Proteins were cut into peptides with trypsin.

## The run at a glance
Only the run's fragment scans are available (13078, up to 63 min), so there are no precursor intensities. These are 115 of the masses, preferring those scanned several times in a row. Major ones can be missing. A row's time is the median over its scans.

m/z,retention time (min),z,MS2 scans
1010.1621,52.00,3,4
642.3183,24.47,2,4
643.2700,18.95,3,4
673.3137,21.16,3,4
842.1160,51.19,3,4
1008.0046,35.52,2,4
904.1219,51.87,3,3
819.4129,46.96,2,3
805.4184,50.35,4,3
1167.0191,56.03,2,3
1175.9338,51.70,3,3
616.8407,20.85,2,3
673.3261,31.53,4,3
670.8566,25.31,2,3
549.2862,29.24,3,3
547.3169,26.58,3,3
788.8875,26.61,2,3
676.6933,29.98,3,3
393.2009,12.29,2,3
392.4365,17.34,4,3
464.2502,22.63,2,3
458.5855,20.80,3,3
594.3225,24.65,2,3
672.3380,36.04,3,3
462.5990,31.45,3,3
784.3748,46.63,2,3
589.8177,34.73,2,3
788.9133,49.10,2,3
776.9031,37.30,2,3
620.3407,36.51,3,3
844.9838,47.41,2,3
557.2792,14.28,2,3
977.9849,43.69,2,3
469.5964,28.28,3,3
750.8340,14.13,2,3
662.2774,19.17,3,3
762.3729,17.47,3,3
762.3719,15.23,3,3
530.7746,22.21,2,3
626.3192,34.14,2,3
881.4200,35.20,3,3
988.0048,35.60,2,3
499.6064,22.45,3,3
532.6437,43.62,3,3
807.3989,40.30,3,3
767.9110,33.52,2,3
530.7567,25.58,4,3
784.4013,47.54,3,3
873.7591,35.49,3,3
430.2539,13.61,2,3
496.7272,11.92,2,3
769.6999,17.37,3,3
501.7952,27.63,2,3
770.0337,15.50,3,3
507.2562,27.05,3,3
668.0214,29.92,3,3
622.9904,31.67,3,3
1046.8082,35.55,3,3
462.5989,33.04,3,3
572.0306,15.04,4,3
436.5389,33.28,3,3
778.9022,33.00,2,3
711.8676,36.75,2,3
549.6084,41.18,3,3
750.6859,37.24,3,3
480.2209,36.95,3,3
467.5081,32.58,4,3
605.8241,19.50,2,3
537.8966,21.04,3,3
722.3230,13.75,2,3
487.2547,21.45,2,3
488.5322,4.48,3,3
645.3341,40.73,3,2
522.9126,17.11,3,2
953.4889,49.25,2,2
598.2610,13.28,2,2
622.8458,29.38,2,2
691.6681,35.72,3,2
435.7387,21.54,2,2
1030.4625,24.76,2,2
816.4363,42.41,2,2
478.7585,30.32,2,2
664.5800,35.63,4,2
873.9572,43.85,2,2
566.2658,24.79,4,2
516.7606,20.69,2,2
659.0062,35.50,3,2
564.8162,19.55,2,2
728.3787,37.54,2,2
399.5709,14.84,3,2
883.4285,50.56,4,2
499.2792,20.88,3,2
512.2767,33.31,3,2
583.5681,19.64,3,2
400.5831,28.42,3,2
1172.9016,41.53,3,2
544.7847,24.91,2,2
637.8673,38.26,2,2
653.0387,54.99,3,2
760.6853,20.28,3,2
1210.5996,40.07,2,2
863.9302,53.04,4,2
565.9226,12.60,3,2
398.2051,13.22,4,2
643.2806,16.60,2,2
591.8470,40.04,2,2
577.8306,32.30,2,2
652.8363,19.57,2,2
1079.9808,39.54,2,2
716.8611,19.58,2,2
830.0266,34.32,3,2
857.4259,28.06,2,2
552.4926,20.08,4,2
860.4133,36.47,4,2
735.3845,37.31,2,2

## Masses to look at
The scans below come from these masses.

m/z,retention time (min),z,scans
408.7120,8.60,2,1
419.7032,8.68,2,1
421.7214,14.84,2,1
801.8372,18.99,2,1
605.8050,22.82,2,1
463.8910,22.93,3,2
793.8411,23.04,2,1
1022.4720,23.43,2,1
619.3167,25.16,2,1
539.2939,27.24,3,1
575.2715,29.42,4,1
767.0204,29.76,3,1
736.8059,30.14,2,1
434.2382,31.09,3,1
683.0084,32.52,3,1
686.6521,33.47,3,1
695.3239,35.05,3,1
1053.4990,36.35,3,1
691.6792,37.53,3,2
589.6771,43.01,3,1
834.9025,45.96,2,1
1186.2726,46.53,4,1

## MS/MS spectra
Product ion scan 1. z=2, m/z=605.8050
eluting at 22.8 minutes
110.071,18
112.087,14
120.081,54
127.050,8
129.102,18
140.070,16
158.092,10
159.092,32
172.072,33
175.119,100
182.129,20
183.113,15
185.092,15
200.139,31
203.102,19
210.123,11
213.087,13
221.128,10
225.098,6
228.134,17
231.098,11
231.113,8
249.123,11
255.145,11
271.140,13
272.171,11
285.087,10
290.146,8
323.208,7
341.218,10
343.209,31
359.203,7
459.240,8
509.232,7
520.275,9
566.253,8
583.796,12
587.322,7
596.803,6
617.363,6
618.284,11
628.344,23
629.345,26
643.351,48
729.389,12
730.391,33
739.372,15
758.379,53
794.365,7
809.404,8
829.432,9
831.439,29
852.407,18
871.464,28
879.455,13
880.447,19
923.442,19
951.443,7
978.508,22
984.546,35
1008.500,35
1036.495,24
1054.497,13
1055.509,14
Peak assignments: y1+ +R 175.119; y5+ 617.363; y9++ 520.275; b2+ +GN 172.072; b3+ +V 271.140; b8+ 794.365; b10+ +IE 1036.495; y1-NH3+ 158.092; y7-NH3+ 852.407; y8-NH3+ 923.442; a10+ 1008.500; prec-H2O++ 596.803; immonium R-NH3 112.087
First choice: GNVATEISIER with a sodium ion in place of a proton (+21.982 Da); the site is not settled, 90%

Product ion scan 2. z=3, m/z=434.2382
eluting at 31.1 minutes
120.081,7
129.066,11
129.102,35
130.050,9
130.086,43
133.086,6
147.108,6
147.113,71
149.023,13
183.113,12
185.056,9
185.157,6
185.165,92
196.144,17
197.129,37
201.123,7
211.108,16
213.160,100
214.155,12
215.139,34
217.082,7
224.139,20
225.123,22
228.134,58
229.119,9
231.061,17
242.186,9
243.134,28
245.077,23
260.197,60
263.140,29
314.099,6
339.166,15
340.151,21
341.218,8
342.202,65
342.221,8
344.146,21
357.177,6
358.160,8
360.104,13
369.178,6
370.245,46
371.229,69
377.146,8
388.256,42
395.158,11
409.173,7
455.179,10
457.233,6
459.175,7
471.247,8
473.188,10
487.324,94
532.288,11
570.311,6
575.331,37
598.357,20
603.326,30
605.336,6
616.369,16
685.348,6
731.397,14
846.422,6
Peak assignments: y1+ +K 147.113; y2+ +I 260.197; y3+ +Q 388.256; y4+ +V 487.324; y5+ +E 616.369; y6+ +D 731.397; y7+ +D 846.422; b2+ +VL 213.160; b3+ +E 342.202; b5+ +LD 570.311; y1-H2O+ 129.102; y1-NH3+ 130.086; y2-H2O+ 242.186; y3-H2O+ 370.245; y3-NH3+ 371.229; y5-H2O+ 598.357; y8-H2O++ 471.247; a2+ 185.165; LD-CO internal 201.123; LE-CO internal 215.139; DE-CO internal 217.082; LE-H2O internal 225.123; VQ internal 228.134; LD internal 229.119; DD internal 231.061; LE internal 243.134; DE internal 245.077; EVQ-H2O internal 339.166; ELD-H2O internal 340.151; VQI internal 341.218; LDD internal 344.146; EVQ internal 357.177; ELD internal 358.160; DDE internal 360.104; DDEV internal 459.175; ELDD internal 473.188
First choice: VLELDDEVQIK, 99%

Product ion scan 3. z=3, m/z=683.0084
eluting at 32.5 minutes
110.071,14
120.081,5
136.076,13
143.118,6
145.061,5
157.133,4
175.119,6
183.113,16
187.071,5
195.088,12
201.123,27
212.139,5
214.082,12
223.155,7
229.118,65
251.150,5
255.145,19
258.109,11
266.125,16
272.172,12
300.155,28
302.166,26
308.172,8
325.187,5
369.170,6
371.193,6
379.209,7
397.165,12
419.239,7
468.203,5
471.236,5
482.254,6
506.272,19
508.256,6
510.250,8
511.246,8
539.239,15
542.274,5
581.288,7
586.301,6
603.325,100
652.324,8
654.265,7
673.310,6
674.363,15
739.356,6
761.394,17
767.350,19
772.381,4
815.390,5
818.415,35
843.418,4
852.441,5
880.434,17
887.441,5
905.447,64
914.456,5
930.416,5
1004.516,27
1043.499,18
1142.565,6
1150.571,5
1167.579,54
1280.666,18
Peak assignments: y1+ +R 175.119; y2+ +P 272.172; y3+ +F 419.239; y4+ +S 506.272; y5+ +P 603.325; y5++ 302.166; y6+ +A 674.363; y7+ +S 761.394; y8+ +G 818.415; y9+ +S 905.447; y10+ +V 1004.516; y11+ +Y 1167.579; y12+ +I 1280.666; b2+ +LD 229.118; b3+ +A 300.155; b4+ +A 371.193; b8+ 767.350; b9+ +I 880.434; b10+ +Y 1043.499; b11+ +V 1142.565; y2-NH3+ 255.145; y5-NH3+ 586.301; y9-H2O+ 887.441; a2+ 201.123; a8+ 739.356; a9+ 852.441; SG internal 145.061; DA internal 187.071; GH internal 195.088; HI-CO internal 223.155; HI internal 251.150; DAA internal 258.109; AGH internal 266.125; GHI internal 308.172; AGHI internal 379.209; MAGH internal 397.165; GHIY internal 471.236; immonium H 110.071; immonium F 120.081; immonium Y 136.076
First choice: LDAAMAGHIYVSGSAPSFPR, 99%

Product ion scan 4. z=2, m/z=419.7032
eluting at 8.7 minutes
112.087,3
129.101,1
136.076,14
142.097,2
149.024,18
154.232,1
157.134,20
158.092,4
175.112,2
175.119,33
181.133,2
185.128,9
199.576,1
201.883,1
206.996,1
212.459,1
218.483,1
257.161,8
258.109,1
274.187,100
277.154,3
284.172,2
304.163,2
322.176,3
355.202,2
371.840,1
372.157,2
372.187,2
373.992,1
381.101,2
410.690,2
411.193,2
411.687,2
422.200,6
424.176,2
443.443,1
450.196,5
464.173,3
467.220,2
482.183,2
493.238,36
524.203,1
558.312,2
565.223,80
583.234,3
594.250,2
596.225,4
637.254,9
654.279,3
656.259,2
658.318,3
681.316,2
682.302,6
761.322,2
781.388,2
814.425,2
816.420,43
Peak assignments: y1+ +R 175.119; y2+ +V 274.187; y3+ +D(+21.98) 411.193; y6+ +GGE 654.279; b2+ +AL 185.128; b6+ 565.223; y1-NH3+ 158.092; y2-NH3+ 257.161; y6-NH3+ 637.254; a2+ 157.134; GGED(+21.98) internal 381.101; immonium R-NH3 112.087
First choice: ALGGEDVR and a sodium ion in place of a proton (+21.982 Da), position not fixed by the fragments, 85%

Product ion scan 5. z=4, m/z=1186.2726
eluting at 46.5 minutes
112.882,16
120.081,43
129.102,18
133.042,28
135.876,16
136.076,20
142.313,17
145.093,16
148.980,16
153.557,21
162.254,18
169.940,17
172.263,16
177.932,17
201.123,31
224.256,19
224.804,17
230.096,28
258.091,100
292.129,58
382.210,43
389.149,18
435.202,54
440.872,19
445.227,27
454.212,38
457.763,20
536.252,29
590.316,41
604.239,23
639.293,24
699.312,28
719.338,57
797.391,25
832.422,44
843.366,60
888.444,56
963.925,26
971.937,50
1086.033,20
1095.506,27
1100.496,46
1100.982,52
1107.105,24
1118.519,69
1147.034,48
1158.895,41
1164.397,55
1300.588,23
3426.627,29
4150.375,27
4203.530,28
Peak assignments: nothing assigned
First choice: unknown

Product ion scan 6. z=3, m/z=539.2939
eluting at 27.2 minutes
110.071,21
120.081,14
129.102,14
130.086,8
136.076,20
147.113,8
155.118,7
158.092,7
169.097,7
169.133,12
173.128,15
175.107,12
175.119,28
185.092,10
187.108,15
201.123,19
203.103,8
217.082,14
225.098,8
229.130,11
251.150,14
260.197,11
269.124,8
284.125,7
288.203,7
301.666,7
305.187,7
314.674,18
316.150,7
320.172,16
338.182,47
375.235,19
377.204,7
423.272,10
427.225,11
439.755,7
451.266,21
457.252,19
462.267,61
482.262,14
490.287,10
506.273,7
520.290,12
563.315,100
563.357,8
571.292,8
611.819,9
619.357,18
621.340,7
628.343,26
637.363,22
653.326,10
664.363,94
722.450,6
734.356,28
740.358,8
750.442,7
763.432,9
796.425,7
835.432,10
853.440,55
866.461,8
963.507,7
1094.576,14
Peak assignments: y1+ +R 175.119; y2+ +L 288.203; y3+ +S 375.235; y4+ +S 462.267; y5+ +T 563.315; y6+ +T 664.363; y7+ +V 763.432; b2+ +LS 201.123; b3+ +H 338.182; b4+ +L 451.266; b6+ +SV 637.363; b8+ +TD 853.440; b8++ 427.225; y1-NH3+ 158.092; b3-H2O+ 320.172; b5-H2O+ 520.290; b6-H2O+ 619.357; b8-H2O+ 835.432; a2+ 173.128; a4+ 423.272; SV-H2O internal 169.097; TT-CO internal 175.107; TT-H2O internal 185.092; SV internal 187.108; TT internal 203.103; TD internal 217.082; SH internal 225.098; HL internal 251.150; VTD internal 316.150; immonium H 110.071
First choice: LSHLSVTDVTTSSLR, 99%

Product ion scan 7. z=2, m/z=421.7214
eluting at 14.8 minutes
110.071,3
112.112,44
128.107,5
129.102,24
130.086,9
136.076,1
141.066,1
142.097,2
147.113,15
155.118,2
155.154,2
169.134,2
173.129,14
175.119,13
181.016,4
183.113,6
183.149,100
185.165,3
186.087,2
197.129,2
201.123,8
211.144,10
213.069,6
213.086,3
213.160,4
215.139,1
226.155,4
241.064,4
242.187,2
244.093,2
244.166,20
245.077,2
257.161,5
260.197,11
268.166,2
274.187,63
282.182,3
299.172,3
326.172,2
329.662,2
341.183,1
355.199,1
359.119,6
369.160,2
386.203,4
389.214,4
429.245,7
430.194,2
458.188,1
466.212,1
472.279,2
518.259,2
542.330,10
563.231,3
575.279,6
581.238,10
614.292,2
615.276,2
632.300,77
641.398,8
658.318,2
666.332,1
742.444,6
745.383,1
Peak assignments: y1+ +R 175.119; y2+ +V 274.187; y3+ +D 389.214; y4+ +E 518.259; y5+ +G 575.279; y6+ +G 632.300; y7+ +L 745.383; b2+ +(+26.02)-AL 211.144; b3+ +G 268.166; y2-NH3+ 257.161; y6-H2O+ 614.292; y6-NH3+ 615.276; a2+ 183.149; GGE internal 244.093; ED internal 245.077; GGED internal 359.119
First choice: (+26.02)-ALGGEDVR, 85%

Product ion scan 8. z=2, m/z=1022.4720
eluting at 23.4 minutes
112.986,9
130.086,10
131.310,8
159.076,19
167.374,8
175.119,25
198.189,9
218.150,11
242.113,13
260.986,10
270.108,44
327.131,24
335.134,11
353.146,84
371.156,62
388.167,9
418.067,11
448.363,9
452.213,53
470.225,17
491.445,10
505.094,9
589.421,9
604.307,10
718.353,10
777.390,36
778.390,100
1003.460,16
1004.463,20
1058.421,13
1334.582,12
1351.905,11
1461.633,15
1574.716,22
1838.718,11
Peak assignments: y2+ +AK 218.150; y5+ +EAW 604.307; y6+ +N 718.353; y9+ +GNN 1003.460; y13+ 1461.633; y14+ +I 1574.716; b2+ +(+26.02)-DQ 270.108; b3+ +T 371.156; b4+ +V 470.225; y1-NH3+ 130.086; b3-H2O+ 353.146; b4-H2O+ 452.213; a2+ 242.113; y9+ isotope 1004.463
First choice: (+26.02)-DQTVIQNTDGNNNEAWAK, 40%

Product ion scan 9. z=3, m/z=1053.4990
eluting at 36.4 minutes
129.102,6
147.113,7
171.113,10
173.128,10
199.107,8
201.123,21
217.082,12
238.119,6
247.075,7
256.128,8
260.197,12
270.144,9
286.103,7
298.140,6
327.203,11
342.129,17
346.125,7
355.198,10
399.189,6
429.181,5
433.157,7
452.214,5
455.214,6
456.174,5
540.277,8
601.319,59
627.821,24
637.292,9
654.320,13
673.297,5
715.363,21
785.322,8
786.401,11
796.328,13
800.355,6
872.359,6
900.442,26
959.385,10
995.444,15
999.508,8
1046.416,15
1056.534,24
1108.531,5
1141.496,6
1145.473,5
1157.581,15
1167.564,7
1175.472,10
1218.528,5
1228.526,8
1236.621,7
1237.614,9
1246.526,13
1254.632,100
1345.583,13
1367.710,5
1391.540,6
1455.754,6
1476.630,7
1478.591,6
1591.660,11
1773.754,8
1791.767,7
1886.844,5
Peak assignments: y1+ +K 147.113; y2+ +L 260.197; y5+ +PED 601.319; y6+ +N 715.363; y7+ +A 786.401; y8+ +N 900.442; y9+ +V 999.508; y10+ +G 1056.534; y11+ +T 1157.581; y12+ +P 1254.632; y12++ 627.821; y13+ +L 1367.710; b2+ +LS 201.123; b12+ 1175.472; b13+ +A 1246.526; b14+ +V 1345.583; b14++ 673.297; b15+ +M 1476.630; b16+ +D 1591.660; b16++ 796.328; b18+ +IS 1791.767; y1-H2O+ 129.102; y12-H2O+ 1236.621; y12-NH3+ 1237.614; y23-H2O++ 1167.564; b3-H2O+ 270.144; b4-H2O+ 399.189; b18-H2O+ 1773.754; b19-H2O+ 1886.844; a2+ 173.128; a13+ 1218.528; AV internal 171.113; PT internal 199.107; SE internal 217.082; PTG-H2O internal 238.119; MD internal 247.075; PTG internal 256.128; PED internal 342.129; SEE internal 346.125; PTGV internal 355.198; SSEE internal 433.157; PEDL internal 455.214; NPED internal 456.174; PTGVNA internal 540.277
First choice: LSSEESSSGSSHAVMDISLPTGVNANPEDLK, 99%

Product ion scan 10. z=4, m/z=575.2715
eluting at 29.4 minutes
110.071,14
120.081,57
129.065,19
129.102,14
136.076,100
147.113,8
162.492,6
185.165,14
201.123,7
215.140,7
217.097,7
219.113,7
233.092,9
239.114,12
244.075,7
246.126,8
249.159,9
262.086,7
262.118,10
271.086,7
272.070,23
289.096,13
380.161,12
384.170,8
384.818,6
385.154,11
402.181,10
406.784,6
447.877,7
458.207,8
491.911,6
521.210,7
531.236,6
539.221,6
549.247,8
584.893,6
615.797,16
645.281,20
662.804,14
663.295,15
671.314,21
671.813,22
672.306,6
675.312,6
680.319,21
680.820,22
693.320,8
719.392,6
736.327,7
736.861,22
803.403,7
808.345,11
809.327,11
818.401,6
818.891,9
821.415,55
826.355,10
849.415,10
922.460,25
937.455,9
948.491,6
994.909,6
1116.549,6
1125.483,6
Peak assignments: y1+ +K 147.113; y6+ 821.415; y7+ +T 922.460; y9+ +GH 1116.549; y10++ +N 615.797; y11++ +E 680.319; y12++ +L 736.861; b2+ +QC(+57.02) 289.096; b3+ +I 402.181; b4+ +F 549.247; b5+ +N 663.295; b6+ +Y 826.355; y1-H2O+ 129.102; y6-H2O+ 803.403; y11-H2O++ 671.314; b2-H2O+ 271.086; b2-NH3+ 272.070; b3-H2O+ 384.170; b3-NH3+ 385.154; b4-H2O+ 531.236; b5-H2O+ 645.281; b6-H2O+ 808.345; b6-NH3+ 809.327; HT internal 239.114; FN internal 262.118; PYREE internal 675.312; immonium H 110.071; immonium F 120.081; immonium Y 136.076; y11-H2O++ isotope 671.813; y11++ isotope 680.820
First choice: QC(+57.02)IFNYLENGHTPYREEK, 99%

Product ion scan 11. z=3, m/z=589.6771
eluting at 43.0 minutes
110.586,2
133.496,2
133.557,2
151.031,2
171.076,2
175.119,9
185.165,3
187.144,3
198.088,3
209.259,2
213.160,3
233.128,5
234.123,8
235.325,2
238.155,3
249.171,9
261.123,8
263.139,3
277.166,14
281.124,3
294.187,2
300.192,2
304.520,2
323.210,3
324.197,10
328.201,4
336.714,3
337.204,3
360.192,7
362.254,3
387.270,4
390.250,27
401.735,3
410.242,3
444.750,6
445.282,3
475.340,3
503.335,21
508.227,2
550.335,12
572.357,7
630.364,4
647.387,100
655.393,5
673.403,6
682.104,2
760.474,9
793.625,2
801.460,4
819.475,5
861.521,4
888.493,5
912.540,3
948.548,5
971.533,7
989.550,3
Peak assignments: y1+ +R 175.119; y3+ +VL 387.270; y4+ +Y 550.335; y5+ +P 647.387; y5++ 324.197; y6+ +I 760.474; y7+ +T 861.521; y8+ +S 948.548; b2+ +(+26.02)-IH 277.166; b3+ +L 390.250; b4+ +I 503.335; b7+ +STQ 819.475; b7++ 410.242; y5-NH3+ 630.364; b5-H2O+ 572.357; b6-H2O+ 673.403; b6-H2O++ 337.204; b7-H2O+ 801.460; b8-H2O+ 888.493; b8-H2O++ 444.750; b9-H2O+ 989.550; a2+ 249.171; a3+ 362.254; a4+ 475.340; VL-CO internal 185.165; VL internal 213.160; PY-CO internal 233.128; PY internal 261.123; YV internal 263.139; PYV internal 360.192
First choice: (+26.02)-IHLISTQSTIPYVLR, 85%

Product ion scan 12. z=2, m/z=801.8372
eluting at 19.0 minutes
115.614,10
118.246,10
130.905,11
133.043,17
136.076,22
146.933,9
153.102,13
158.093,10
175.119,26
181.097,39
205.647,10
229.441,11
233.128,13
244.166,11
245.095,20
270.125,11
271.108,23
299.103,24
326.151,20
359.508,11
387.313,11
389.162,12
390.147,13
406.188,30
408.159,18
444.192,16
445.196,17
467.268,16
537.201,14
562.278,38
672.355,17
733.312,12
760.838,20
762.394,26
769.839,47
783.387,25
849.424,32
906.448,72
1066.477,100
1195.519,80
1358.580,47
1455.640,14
Peak assignments: y1+ +R 175.119; y3+ +C(+57.02)A 406.188; y5+ +GV 562.278; y7+ +SL 762.394; y8+ +S 849.424; y9+ +G 906.448; y10+ +C(+57.02) 1066.477; y11+ +E 1195.519; y12+ +Y 1358.580; y13+ +P 1455.640; b2+ +M(+15.99)P 245.095; b3+ +Y 408.159; b4+ +E 537.201; y1-NH3+ 158.093; y3-NH3+ 389.162; b2-CH4SO+ 181.097; b3-H2O+ 390.147; prec-CH4SO++ 769.839; immonium C(cam) 133.043; immonium Y 136.076
First choice: M(+15.99)PYEC(+57.02)GSSLGVC(+57.02)AR, 99%

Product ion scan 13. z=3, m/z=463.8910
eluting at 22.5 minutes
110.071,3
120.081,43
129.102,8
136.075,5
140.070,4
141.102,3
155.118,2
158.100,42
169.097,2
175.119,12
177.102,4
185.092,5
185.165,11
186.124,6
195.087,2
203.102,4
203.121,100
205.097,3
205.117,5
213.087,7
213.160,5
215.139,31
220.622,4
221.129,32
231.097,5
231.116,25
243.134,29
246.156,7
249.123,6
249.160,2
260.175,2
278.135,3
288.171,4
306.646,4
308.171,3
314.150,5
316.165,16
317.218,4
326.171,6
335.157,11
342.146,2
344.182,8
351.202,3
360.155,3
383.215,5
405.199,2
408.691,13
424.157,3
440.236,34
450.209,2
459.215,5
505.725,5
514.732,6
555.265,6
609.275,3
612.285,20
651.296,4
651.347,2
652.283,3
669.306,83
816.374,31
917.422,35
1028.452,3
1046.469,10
Peak assignments: y1+ +R 175.119; y2+ +A 246.156; y3+ +H 383.215; y4+ +G 440.236; y4++ 220.622; y5+ +D 555.265; y5++ 278.135; y6+ +G 612.285; y6++ 306.646; y7+ +G 669.306; y7++ 335.157; y8+ +F 816.374; y8++ 408.691; y9+ +T 917.422; y9++ 459.215; y10+ +E 1046.469; b2+ +MV 231.116; y7-H2O+ 651.296; y7-NH3+ 652.283; y9-H2O++ 450.209; y10-H2O+ 1028.452; y10-H2O++ 514.732; a2+ 203.121; FG-CO internal 177.102; VL-CO internal 185.165; GH internal 195.087; ET-CO internal 203.102; FG internal 205.097; ET-H2O internal 213.087; VL internal 213.160; LE-CO internal 215.139; TF-CO internal 221.129; ET internal 231.097; LE internal 243.134; TF internal 249.123; LET-H2O internal 326.171; LET internal 344.182; immonium H 110.071; immonium F 120.081
First choice: MVLETFGGDGHAR, 99%

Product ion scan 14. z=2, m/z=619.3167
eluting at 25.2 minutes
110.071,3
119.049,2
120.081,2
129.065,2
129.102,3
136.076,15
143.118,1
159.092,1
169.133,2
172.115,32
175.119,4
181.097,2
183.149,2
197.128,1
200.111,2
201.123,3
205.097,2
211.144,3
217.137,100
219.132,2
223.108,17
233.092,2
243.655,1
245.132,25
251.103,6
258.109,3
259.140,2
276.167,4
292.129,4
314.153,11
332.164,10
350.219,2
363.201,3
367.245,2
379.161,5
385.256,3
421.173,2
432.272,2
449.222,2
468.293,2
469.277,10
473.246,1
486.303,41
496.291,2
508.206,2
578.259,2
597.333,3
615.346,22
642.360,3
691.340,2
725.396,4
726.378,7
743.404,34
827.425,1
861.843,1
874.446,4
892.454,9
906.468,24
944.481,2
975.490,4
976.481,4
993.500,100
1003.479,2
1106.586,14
Peak assignments: y2+ +RT 276.167; y4+ +PL 486.303; y5+ +E 615.346; y6+ +Q 743.404; y7+ +Y 906.468; y8+ +S 993.500; y9+ +L 1106.586; b2+ +ML 245.132; b3+ +S 332.164; y2-NH3+ 259.140; y4-H2O+ 468.293; y4-NH3+ 469.277; y5-H2O+ 597.333; y6-H2O+ 725.396; y6-NH3+ 726.378; y6-H2O++ 363.201; y8-H2O+ 975.490; y8-NH3+ 976.481; b3-H2O+ 314.153; a2+ 217.137; PL-CO internal 183.149; LS internal 201.123; PL internal 211.144; SY-CO internal 223.108; SY-H2O internal 233.092; SY internal 251.103; QE internal 258.109; YQ internal 292.129; PLR internal 367.245; SYQ internal 379.161; YQE internal 421.173; EPLR internal 496.291; SYQE internal 508.206; immonium Y 136.076
First choice: MLSYQEPLRT, 99%

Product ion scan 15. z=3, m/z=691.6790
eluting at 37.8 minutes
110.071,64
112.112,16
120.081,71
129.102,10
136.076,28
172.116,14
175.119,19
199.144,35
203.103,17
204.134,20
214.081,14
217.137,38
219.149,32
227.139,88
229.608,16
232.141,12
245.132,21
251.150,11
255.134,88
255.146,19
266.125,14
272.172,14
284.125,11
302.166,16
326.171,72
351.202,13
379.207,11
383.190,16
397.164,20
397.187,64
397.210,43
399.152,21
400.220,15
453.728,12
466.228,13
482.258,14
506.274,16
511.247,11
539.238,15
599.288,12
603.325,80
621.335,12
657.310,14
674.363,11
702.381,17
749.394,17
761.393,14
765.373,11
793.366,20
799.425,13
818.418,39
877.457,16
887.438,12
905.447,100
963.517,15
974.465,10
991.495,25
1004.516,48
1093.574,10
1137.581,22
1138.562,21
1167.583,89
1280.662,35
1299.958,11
Relative to scan 3, the neutral mass is about 26.01 Da heavier. Recurring here: scan 3's y5++, y6+, y7+, y8+, y9+, y10+, y11+ and y12+. Moved by the same mass: scan 3's b2+ to 255.134, b3+ to 326.171, b4+ to 397.210, b8+ to 793.366.
Peak assignments: y1+ +R 175.119; y2+ +P 272.172; y4+ +SF 506.274; y5+ +P 603.325; y5++ 302.166; y6+ +A 674.363; y7+ +S 761.393; y8+ +G 818.418; y9+ +S 905.447; y10+ +V 1004.516; y11+ +Y 1167.583; y12+ +I 1280.662; b2+ +(+26.02)-LD 255.134; b3+ +A 326.171; b4+ +A 397.210; b6+ +MA 599.288; b8+ +GH 793.366; b8++ 397.187; b9++ +I 453.728; y2-NH3+ 255.146; y9-H2O+ 887.438; a1+ 112.112; a2+ 227.139; a8+ 765.373; HI internal 251.150; AGH internal 266.125; AGHI internal 379.207; MAGH internal 397.164; immonium H 110.071; immonium F 120.081; immonium Y 136.076
First choice: (+26.02)-LDAAMAGHIYVSGSAPSFPR, 90%

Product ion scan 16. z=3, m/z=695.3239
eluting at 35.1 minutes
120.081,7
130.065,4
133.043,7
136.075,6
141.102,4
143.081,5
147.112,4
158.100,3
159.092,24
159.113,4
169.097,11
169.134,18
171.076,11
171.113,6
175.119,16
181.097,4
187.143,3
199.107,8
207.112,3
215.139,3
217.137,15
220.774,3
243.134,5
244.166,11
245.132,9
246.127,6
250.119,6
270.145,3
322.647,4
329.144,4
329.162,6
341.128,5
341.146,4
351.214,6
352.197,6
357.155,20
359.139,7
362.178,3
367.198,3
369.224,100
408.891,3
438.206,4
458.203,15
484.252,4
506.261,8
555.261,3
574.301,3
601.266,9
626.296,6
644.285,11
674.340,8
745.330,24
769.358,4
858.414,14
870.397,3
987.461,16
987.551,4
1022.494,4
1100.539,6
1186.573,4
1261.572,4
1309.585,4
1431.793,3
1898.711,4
Peak assignments: y1+ +R 175.119; y3+ +PP 369.224; y4+ +D 484.252; y5+ +C(+57.02) 644.285; y5++ 322.647; y6+ +T 745.330; y7+ +I 858.414; y8+ +E 987.461; y9+ +I 1100.539; b2+ +(+26.02)-SG 171.076; b3+ +W 357.155; b4+ +T 458.203; b5+ +P 555.261; b6+ +A 626.296; y3-H2O+ 351.214; y3-NH3+ 352.197; a2+ 143.081; a3+ 329.162; PA-CO internal 141.102; PA internal 169.097; TP-CO internal 171.113; TP-H2O internal 181.097; IT-CO internal 187.143; TP internal 199.107; IT internal 215.139; IE internal 243.134; TPA internal 270.145; PTC(+57.02)-H2O internal 341.128; PTC(+57.02) internal 359.139; TPAP internal 367.198; PTC(+57.02)IE internal 601.266; immonium C(cam) 133.043; immonium W 159.092
First choice: (+26.02)-SGWTPAPTC(+57.02)IEITC(+57.02)DPPR, 90%

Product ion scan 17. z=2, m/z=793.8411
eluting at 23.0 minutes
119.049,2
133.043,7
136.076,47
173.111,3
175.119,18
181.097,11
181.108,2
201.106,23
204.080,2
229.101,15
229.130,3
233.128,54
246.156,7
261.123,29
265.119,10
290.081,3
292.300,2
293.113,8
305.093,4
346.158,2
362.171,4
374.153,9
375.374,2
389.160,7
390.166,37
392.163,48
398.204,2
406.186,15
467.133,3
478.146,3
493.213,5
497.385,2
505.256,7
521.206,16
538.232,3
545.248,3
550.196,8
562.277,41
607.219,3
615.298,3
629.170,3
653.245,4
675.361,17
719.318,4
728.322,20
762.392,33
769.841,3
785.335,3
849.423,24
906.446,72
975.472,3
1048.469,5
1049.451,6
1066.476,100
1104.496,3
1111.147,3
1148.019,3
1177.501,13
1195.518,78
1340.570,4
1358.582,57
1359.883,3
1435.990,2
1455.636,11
Compared with scan 12, this peptide measures about 15.99 Da lighter. The peaks in common include that scan's y5+, y7+, y8+, y9+, y10+, y11+, y12+ and y13+. Moved by the same mass: that scan's b2+ to 229.101, b3+ to 392.163, b4+ to 521.206.
Peak assignments: y1+ +R 175.119; y2+ +A 246.156; y3+ +C(+57.02) 406.186; y4+ +V 505.256; y5+ +G 562.277; y6+ +L 675.361; y7+ +S 762.392; y8+ +S 849.423; y9+ +G 906.446; y10+ +C(+57.02) 1066.476; y11+ +E 1195.518; y12+ +Y 1358.582; y13+ +P 1455.636; y13++ 728.322; b2+ +MP 229.101; b3+ +Y 392.163; b4+ +E 521.206; y2-NH3+ 229.130; y3-NH3+ 389.160; y5-NH3+ 545.248; y10-H2O+ 1048.469; y10-NH3+ 1049.451; y11-H2O+ 1177.501; y12-H2O+ 1340.570; y13-H2O++ 719.318; b3-H2O+ 374.153; a2+ 201.106; a4+ 493.213; prec-NH3++ 785.335; PY-CO internal 233.128; PY internal 261.123; YE-CO internal 265.119; EC(+57.02) internal 290.081; YE internal 293.113; C(+57.02)GS internal 305.093; PYE internal 390.166; PYEC(+57.02) internal 550.196; PYEC(+57.02)G internal 607.219; immonium C(cam) 133.043; immonium Y 136.076
First choice: MPYEC(+57.02)GSSLGVC(+57.02)AR, 99%

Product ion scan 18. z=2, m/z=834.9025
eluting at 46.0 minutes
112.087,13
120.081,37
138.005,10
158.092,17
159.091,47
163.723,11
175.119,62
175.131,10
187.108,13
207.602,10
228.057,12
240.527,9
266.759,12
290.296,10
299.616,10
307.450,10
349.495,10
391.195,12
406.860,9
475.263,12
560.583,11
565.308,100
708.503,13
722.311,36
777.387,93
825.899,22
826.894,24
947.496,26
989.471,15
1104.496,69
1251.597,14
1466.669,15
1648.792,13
Peak assignments: nothing assigned
First choice: no peptide assigned

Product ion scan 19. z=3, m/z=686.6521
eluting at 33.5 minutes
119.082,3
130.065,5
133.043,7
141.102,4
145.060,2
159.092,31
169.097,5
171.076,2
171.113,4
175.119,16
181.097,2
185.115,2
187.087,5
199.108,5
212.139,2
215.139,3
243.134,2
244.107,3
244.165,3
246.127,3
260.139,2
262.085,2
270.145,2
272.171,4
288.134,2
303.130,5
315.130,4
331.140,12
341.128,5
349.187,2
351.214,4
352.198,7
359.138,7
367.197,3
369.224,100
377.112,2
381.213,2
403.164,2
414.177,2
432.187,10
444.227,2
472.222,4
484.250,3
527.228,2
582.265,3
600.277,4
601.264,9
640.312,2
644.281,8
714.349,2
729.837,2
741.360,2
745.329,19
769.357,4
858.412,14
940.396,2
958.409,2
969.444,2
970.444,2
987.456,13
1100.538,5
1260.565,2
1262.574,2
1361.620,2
Relative to scan 16, this peptide measures about 26.02 Da lighter. Shared peaks include that scan's y1+, y3+, y4+, y5+, y6+, y7+, y8+ and y9+. Shifted by that mass: that scan's b2+ to 145.060, b3+ to 331.140, b4+ to 432.187, b6+ to 600.277.
Peak assignments: y1+ +R 175.119; y2+ +P 272.171; y3+ +P 369.224; y3++ 185.115; y4+ +D 484.250; y5+ +C(+57.02) 644.281; y6+ +T 745.329; y7+ +I 858.412; y8+ +E 987.456; y9+ +I 1100.538; y10+ +C(+57.02) 1260.565; y11+ +T 1361.620; y12++ +P 729.837; b2+ +SG 145.060; b3+ +W 331.140; b4+ +T 432.187; b6+ +PA 600.277; b9+ +PTC(+57.02) 958.409; y3-H2O+ 351.214; y3-NH3+ 352.198; y8-H2O+ 969.444; b4-H2O+ 414.177; b6-H2O+ 582.265; b9-H2O+ 940.396; PA-CO internal 141.102; PA internal 169.097; TP-CO internal 171.113; TP-H2O internal 181.097; TP internal 199.108; IT internal 215.139; IE internal 243.134; GW internal 244.107; WT-CO internal 260.139; TC(+57.02) internal 262.085; TPA internal 270.145; WT internal 288.134; PTC(+57.02)-H2O internal 341.128; PTC(+57.02) internal 359.138; TPAP internal 367.197; TC(+57.02)D internal 377.112; C(+57.02)IE internal 403.164; PTC(+57.02)I internal 472.222; PAPTC(+57.02) internal 527.228; PTC(+57.02)IE internal 601.264; PAPTC(+57.02)I internal 640.312; PTC(+57.02)IEI internal 714.349; immonium C(cam) 133.043; immonium W 159.092; y8-H2O+ isotope 970.444
First choice: SGWTPAPTC(+57.02)IEITC(+57.02)DPPR, 99%

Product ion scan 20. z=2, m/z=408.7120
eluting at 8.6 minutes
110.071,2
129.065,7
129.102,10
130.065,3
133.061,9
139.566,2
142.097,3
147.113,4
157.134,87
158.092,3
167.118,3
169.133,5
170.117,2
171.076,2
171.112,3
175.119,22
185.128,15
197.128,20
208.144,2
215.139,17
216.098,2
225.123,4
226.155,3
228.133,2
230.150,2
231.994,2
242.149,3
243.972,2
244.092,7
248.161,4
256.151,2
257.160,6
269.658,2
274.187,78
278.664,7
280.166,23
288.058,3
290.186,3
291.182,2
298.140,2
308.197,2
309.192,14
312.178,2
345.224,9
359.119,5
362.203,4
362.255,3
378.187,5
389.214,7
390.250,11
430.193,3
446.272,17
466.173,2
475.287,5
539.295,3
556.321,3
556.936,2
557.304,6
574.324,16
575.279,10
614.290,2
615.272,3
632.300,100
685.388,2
Compared with scan 4, the neutral mass is about 21.98 Da lighter. Recurring here: scan 4's b2+, y1+ and y2+. Moved by the same mass: that scan's y3+ to 389.214, y6+ to 632.300.
Peak assignments: y1+ +R 175.119; y2+ +V 274.187; y3+ +D 389.214; y5+ +GE 575.279; y6+ +G 632.300; b2+ +AL 185.128; b3+ +G 242.149; y1-NH3+ 158.092; y2-NH3+ 257.160; y6-H2O+ 614.290; y6-NH3+ 615.272; b2-H2O+ 167.118; a2+ 157.134; LG internal 171.112; LGG internal 228.133; GGE internal 244.092; GGED internal 359.119
First choice: ALGGEDVR, 98%

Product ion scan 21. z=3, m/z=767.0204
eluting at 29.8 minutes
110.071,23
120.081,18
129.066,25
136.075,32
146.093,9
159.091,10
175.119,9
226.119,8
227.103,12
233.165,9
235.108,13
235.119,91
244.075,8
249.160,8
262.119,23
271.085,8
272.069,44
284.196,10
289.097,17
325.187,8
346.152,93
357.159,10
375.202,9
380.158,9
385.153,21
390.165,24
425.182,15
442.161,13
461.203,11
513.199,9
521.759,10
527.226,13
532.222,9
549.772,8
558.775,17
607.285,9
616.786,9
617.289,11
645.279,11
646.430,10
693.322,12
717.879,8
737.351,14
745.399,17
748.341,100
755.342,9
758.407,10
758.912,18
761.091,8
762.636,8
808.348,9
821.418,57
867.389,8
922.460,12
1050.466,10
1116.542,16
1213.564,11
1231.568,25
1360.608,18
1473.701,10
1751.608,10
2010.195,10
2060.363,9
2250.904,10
Relative to scan 10, the neutral mass is about 0.98 Da heavier. The peaks in common include that scan's b2+, y6+, y7+ and y9+. Moved by the same mass, divided by the ion's charge: that scan's y12++ to 737.351.
Peak assignments: y6+ 821.418; y7+ +T 922.460; y9+ +GH 1116.542; y9++ 558.775; y10+ +N(+0.98) 1231.568; y11+ +E 1360.608; y12+ +L 1473.701; y12++ 737.351; b2+ +QC(+57.02) 289.097; y8-NH3++ 521.759; y9-H2O++ 549.772; y10-H2O+ 1213.564; y10-H2O++ 607.285; y14-NH3++ 867.389; b2-H2O+ 271.085; b2-NH3+ 272.069; b3-NH3+ 385.153; b4-NH3+ 532.222; b5-H2O+ 645.279; b6-H2O+ 808.348; b8-H2O+ 1050.466; IFN internal 375.202; FNY internal 425.182; immonium H 110.071; immonium F 120.081; immonium Y 136.075
First choice: QC(+57.02)IFNYLEN(+0.98)GHTPYREEK, 90%

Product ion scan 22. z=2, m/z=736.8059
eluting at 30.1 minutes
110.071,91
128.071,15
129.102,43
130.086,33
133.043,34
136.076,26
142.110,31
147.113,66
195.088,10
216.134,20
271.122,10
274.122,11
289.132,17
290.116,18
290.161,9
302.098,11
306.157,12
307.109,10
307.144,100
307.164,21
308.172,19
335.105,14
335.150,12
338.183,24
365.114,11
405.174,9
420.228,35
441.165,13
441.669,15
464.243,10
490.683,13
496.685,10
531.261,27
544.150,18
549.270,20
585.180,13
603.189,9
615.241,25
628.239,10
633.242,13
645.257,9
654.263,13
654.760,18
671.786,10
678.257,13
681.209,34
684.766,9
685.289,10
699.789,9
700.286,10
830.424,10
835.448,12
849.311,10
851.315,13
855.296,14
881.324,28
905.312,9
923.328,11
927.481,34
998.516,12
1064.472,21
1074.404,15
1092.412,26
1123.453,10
Peak assignments: nothing assigned
First choice: none found

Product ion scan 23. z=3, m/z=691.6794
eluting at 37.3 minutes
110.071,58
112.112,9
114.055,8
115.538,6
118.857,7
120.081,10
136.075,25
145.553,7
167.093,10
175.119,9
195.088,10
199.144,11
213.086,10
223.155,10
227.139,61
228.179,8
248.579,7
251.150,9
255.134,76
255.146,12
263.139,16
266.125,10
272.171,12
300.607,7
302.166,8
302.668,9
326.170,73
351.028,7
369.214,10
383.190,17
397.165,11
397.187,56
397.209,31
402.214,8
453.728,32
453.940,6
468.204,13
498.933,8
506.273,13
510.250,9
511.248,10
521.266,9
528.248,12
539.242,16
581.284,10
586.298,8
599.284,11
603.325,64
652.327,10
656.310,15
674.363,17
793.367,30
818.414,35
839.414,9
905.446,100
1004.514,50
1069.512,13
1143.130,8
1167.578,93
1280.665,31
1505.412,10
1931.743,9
The same precursor as scan 15. Recurring here: scan 15's y5+, y5++, y6+, y8+, y9+, y10+, y11+ and y12+.
Peak assignments: y1+ +R 175.119; y2+ +P 272.171; y4+ +SF 506.273; y5+ +P 603.325; y5++ 302.166; y6+ +A 674.363; y8+ +GS 818.414; y9+ +S 905.446; y10+ +V 1004.514; y11+ +Y 1167.578; y12+ +I 1280.665; b2+ +(+26.02)-LD 255.134; b3+ +A 326.170; b4+ +A 397.209; b5+ +M 528.248; b6+ +A 599.284; b7+ +G 656.310; b8+ +H 793.367; b8++ 397.187; b9++ +I 453.728; b10+ +Y 1069.512; y2-NH3+ 255.146; y3-NH3+ 402.214; y5-NH3+ 586.298; a1+ 112.112; a2+ 227.139; a4+ 369.214; GH-CO internal 167.093; GH internal 195.088; HI-CO internal 223.155; HI internal 251.150; YV internal 263.139; AGH internal 266.125; MAGH internal 397.165; immonium H 110.071; immonium F 120.081; immonium Y 136.075
First choice: (+26.02)-LDAAMAGHIYVSGSAPSFPR, 85%

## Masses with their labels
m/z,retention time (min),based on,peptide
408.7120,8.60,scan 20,ALGGEDVR
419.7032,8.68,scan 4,"ALGGEDVR and a sodium ion in place of a proton (+21.982 Da), position not fixed by the fragments"
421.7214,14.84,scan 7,(+26.02)-ALGGEDVR
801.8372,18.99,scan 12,M(+15.99)PYEC(+57.02)GSSLGVC(+57.02)AR
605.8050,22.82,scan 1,"GNVATEISIER and a sodium ion in place of a proton (+21.982 Da), position not fixed by the fragments"
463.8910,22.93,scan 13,MVLETFGGDGHAR
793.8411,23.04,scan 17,MPYEC(+57.02)GSSLGVC(+57.02)AR
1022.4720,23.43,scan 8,(+26.02)-DQTVIQNTDGNNNEAWAK (only a guess)
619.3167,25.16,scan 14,MLSYQEPLRT
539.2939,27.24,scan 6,LSHLSVTDVTTSSLR
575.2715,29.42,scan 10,QC(+57.02)IFNYLENGHTPYREEK
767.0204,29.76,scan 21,QC(+57.02)IFNYLEN(+0.98)GHTPYREEK
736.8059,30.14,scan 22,not assigned
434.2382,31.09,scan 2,VLELDDEVQIK
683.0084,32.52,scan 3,LDAAMAGHIYVSGSAPSFPR
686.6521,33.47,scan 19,SGWTPAPTC(+57.02)IEITC(+57.02)DPPR
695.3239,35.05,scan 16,(+26.02)-SGWTPAPTC(+57.02)IEITC(+57.02)DPPR
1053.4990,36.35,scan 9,LSSEESSSGSSHAVMDISLPTGVNANPEDLK
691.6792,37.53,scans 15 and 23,(+26.02)-LDAAMAGHIYVSGSAPSFPR
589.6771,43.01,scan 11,(+26.02)-IHLISTQSTIPYVLR
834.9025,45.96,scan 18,not assigned
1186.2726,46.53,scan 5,not assigned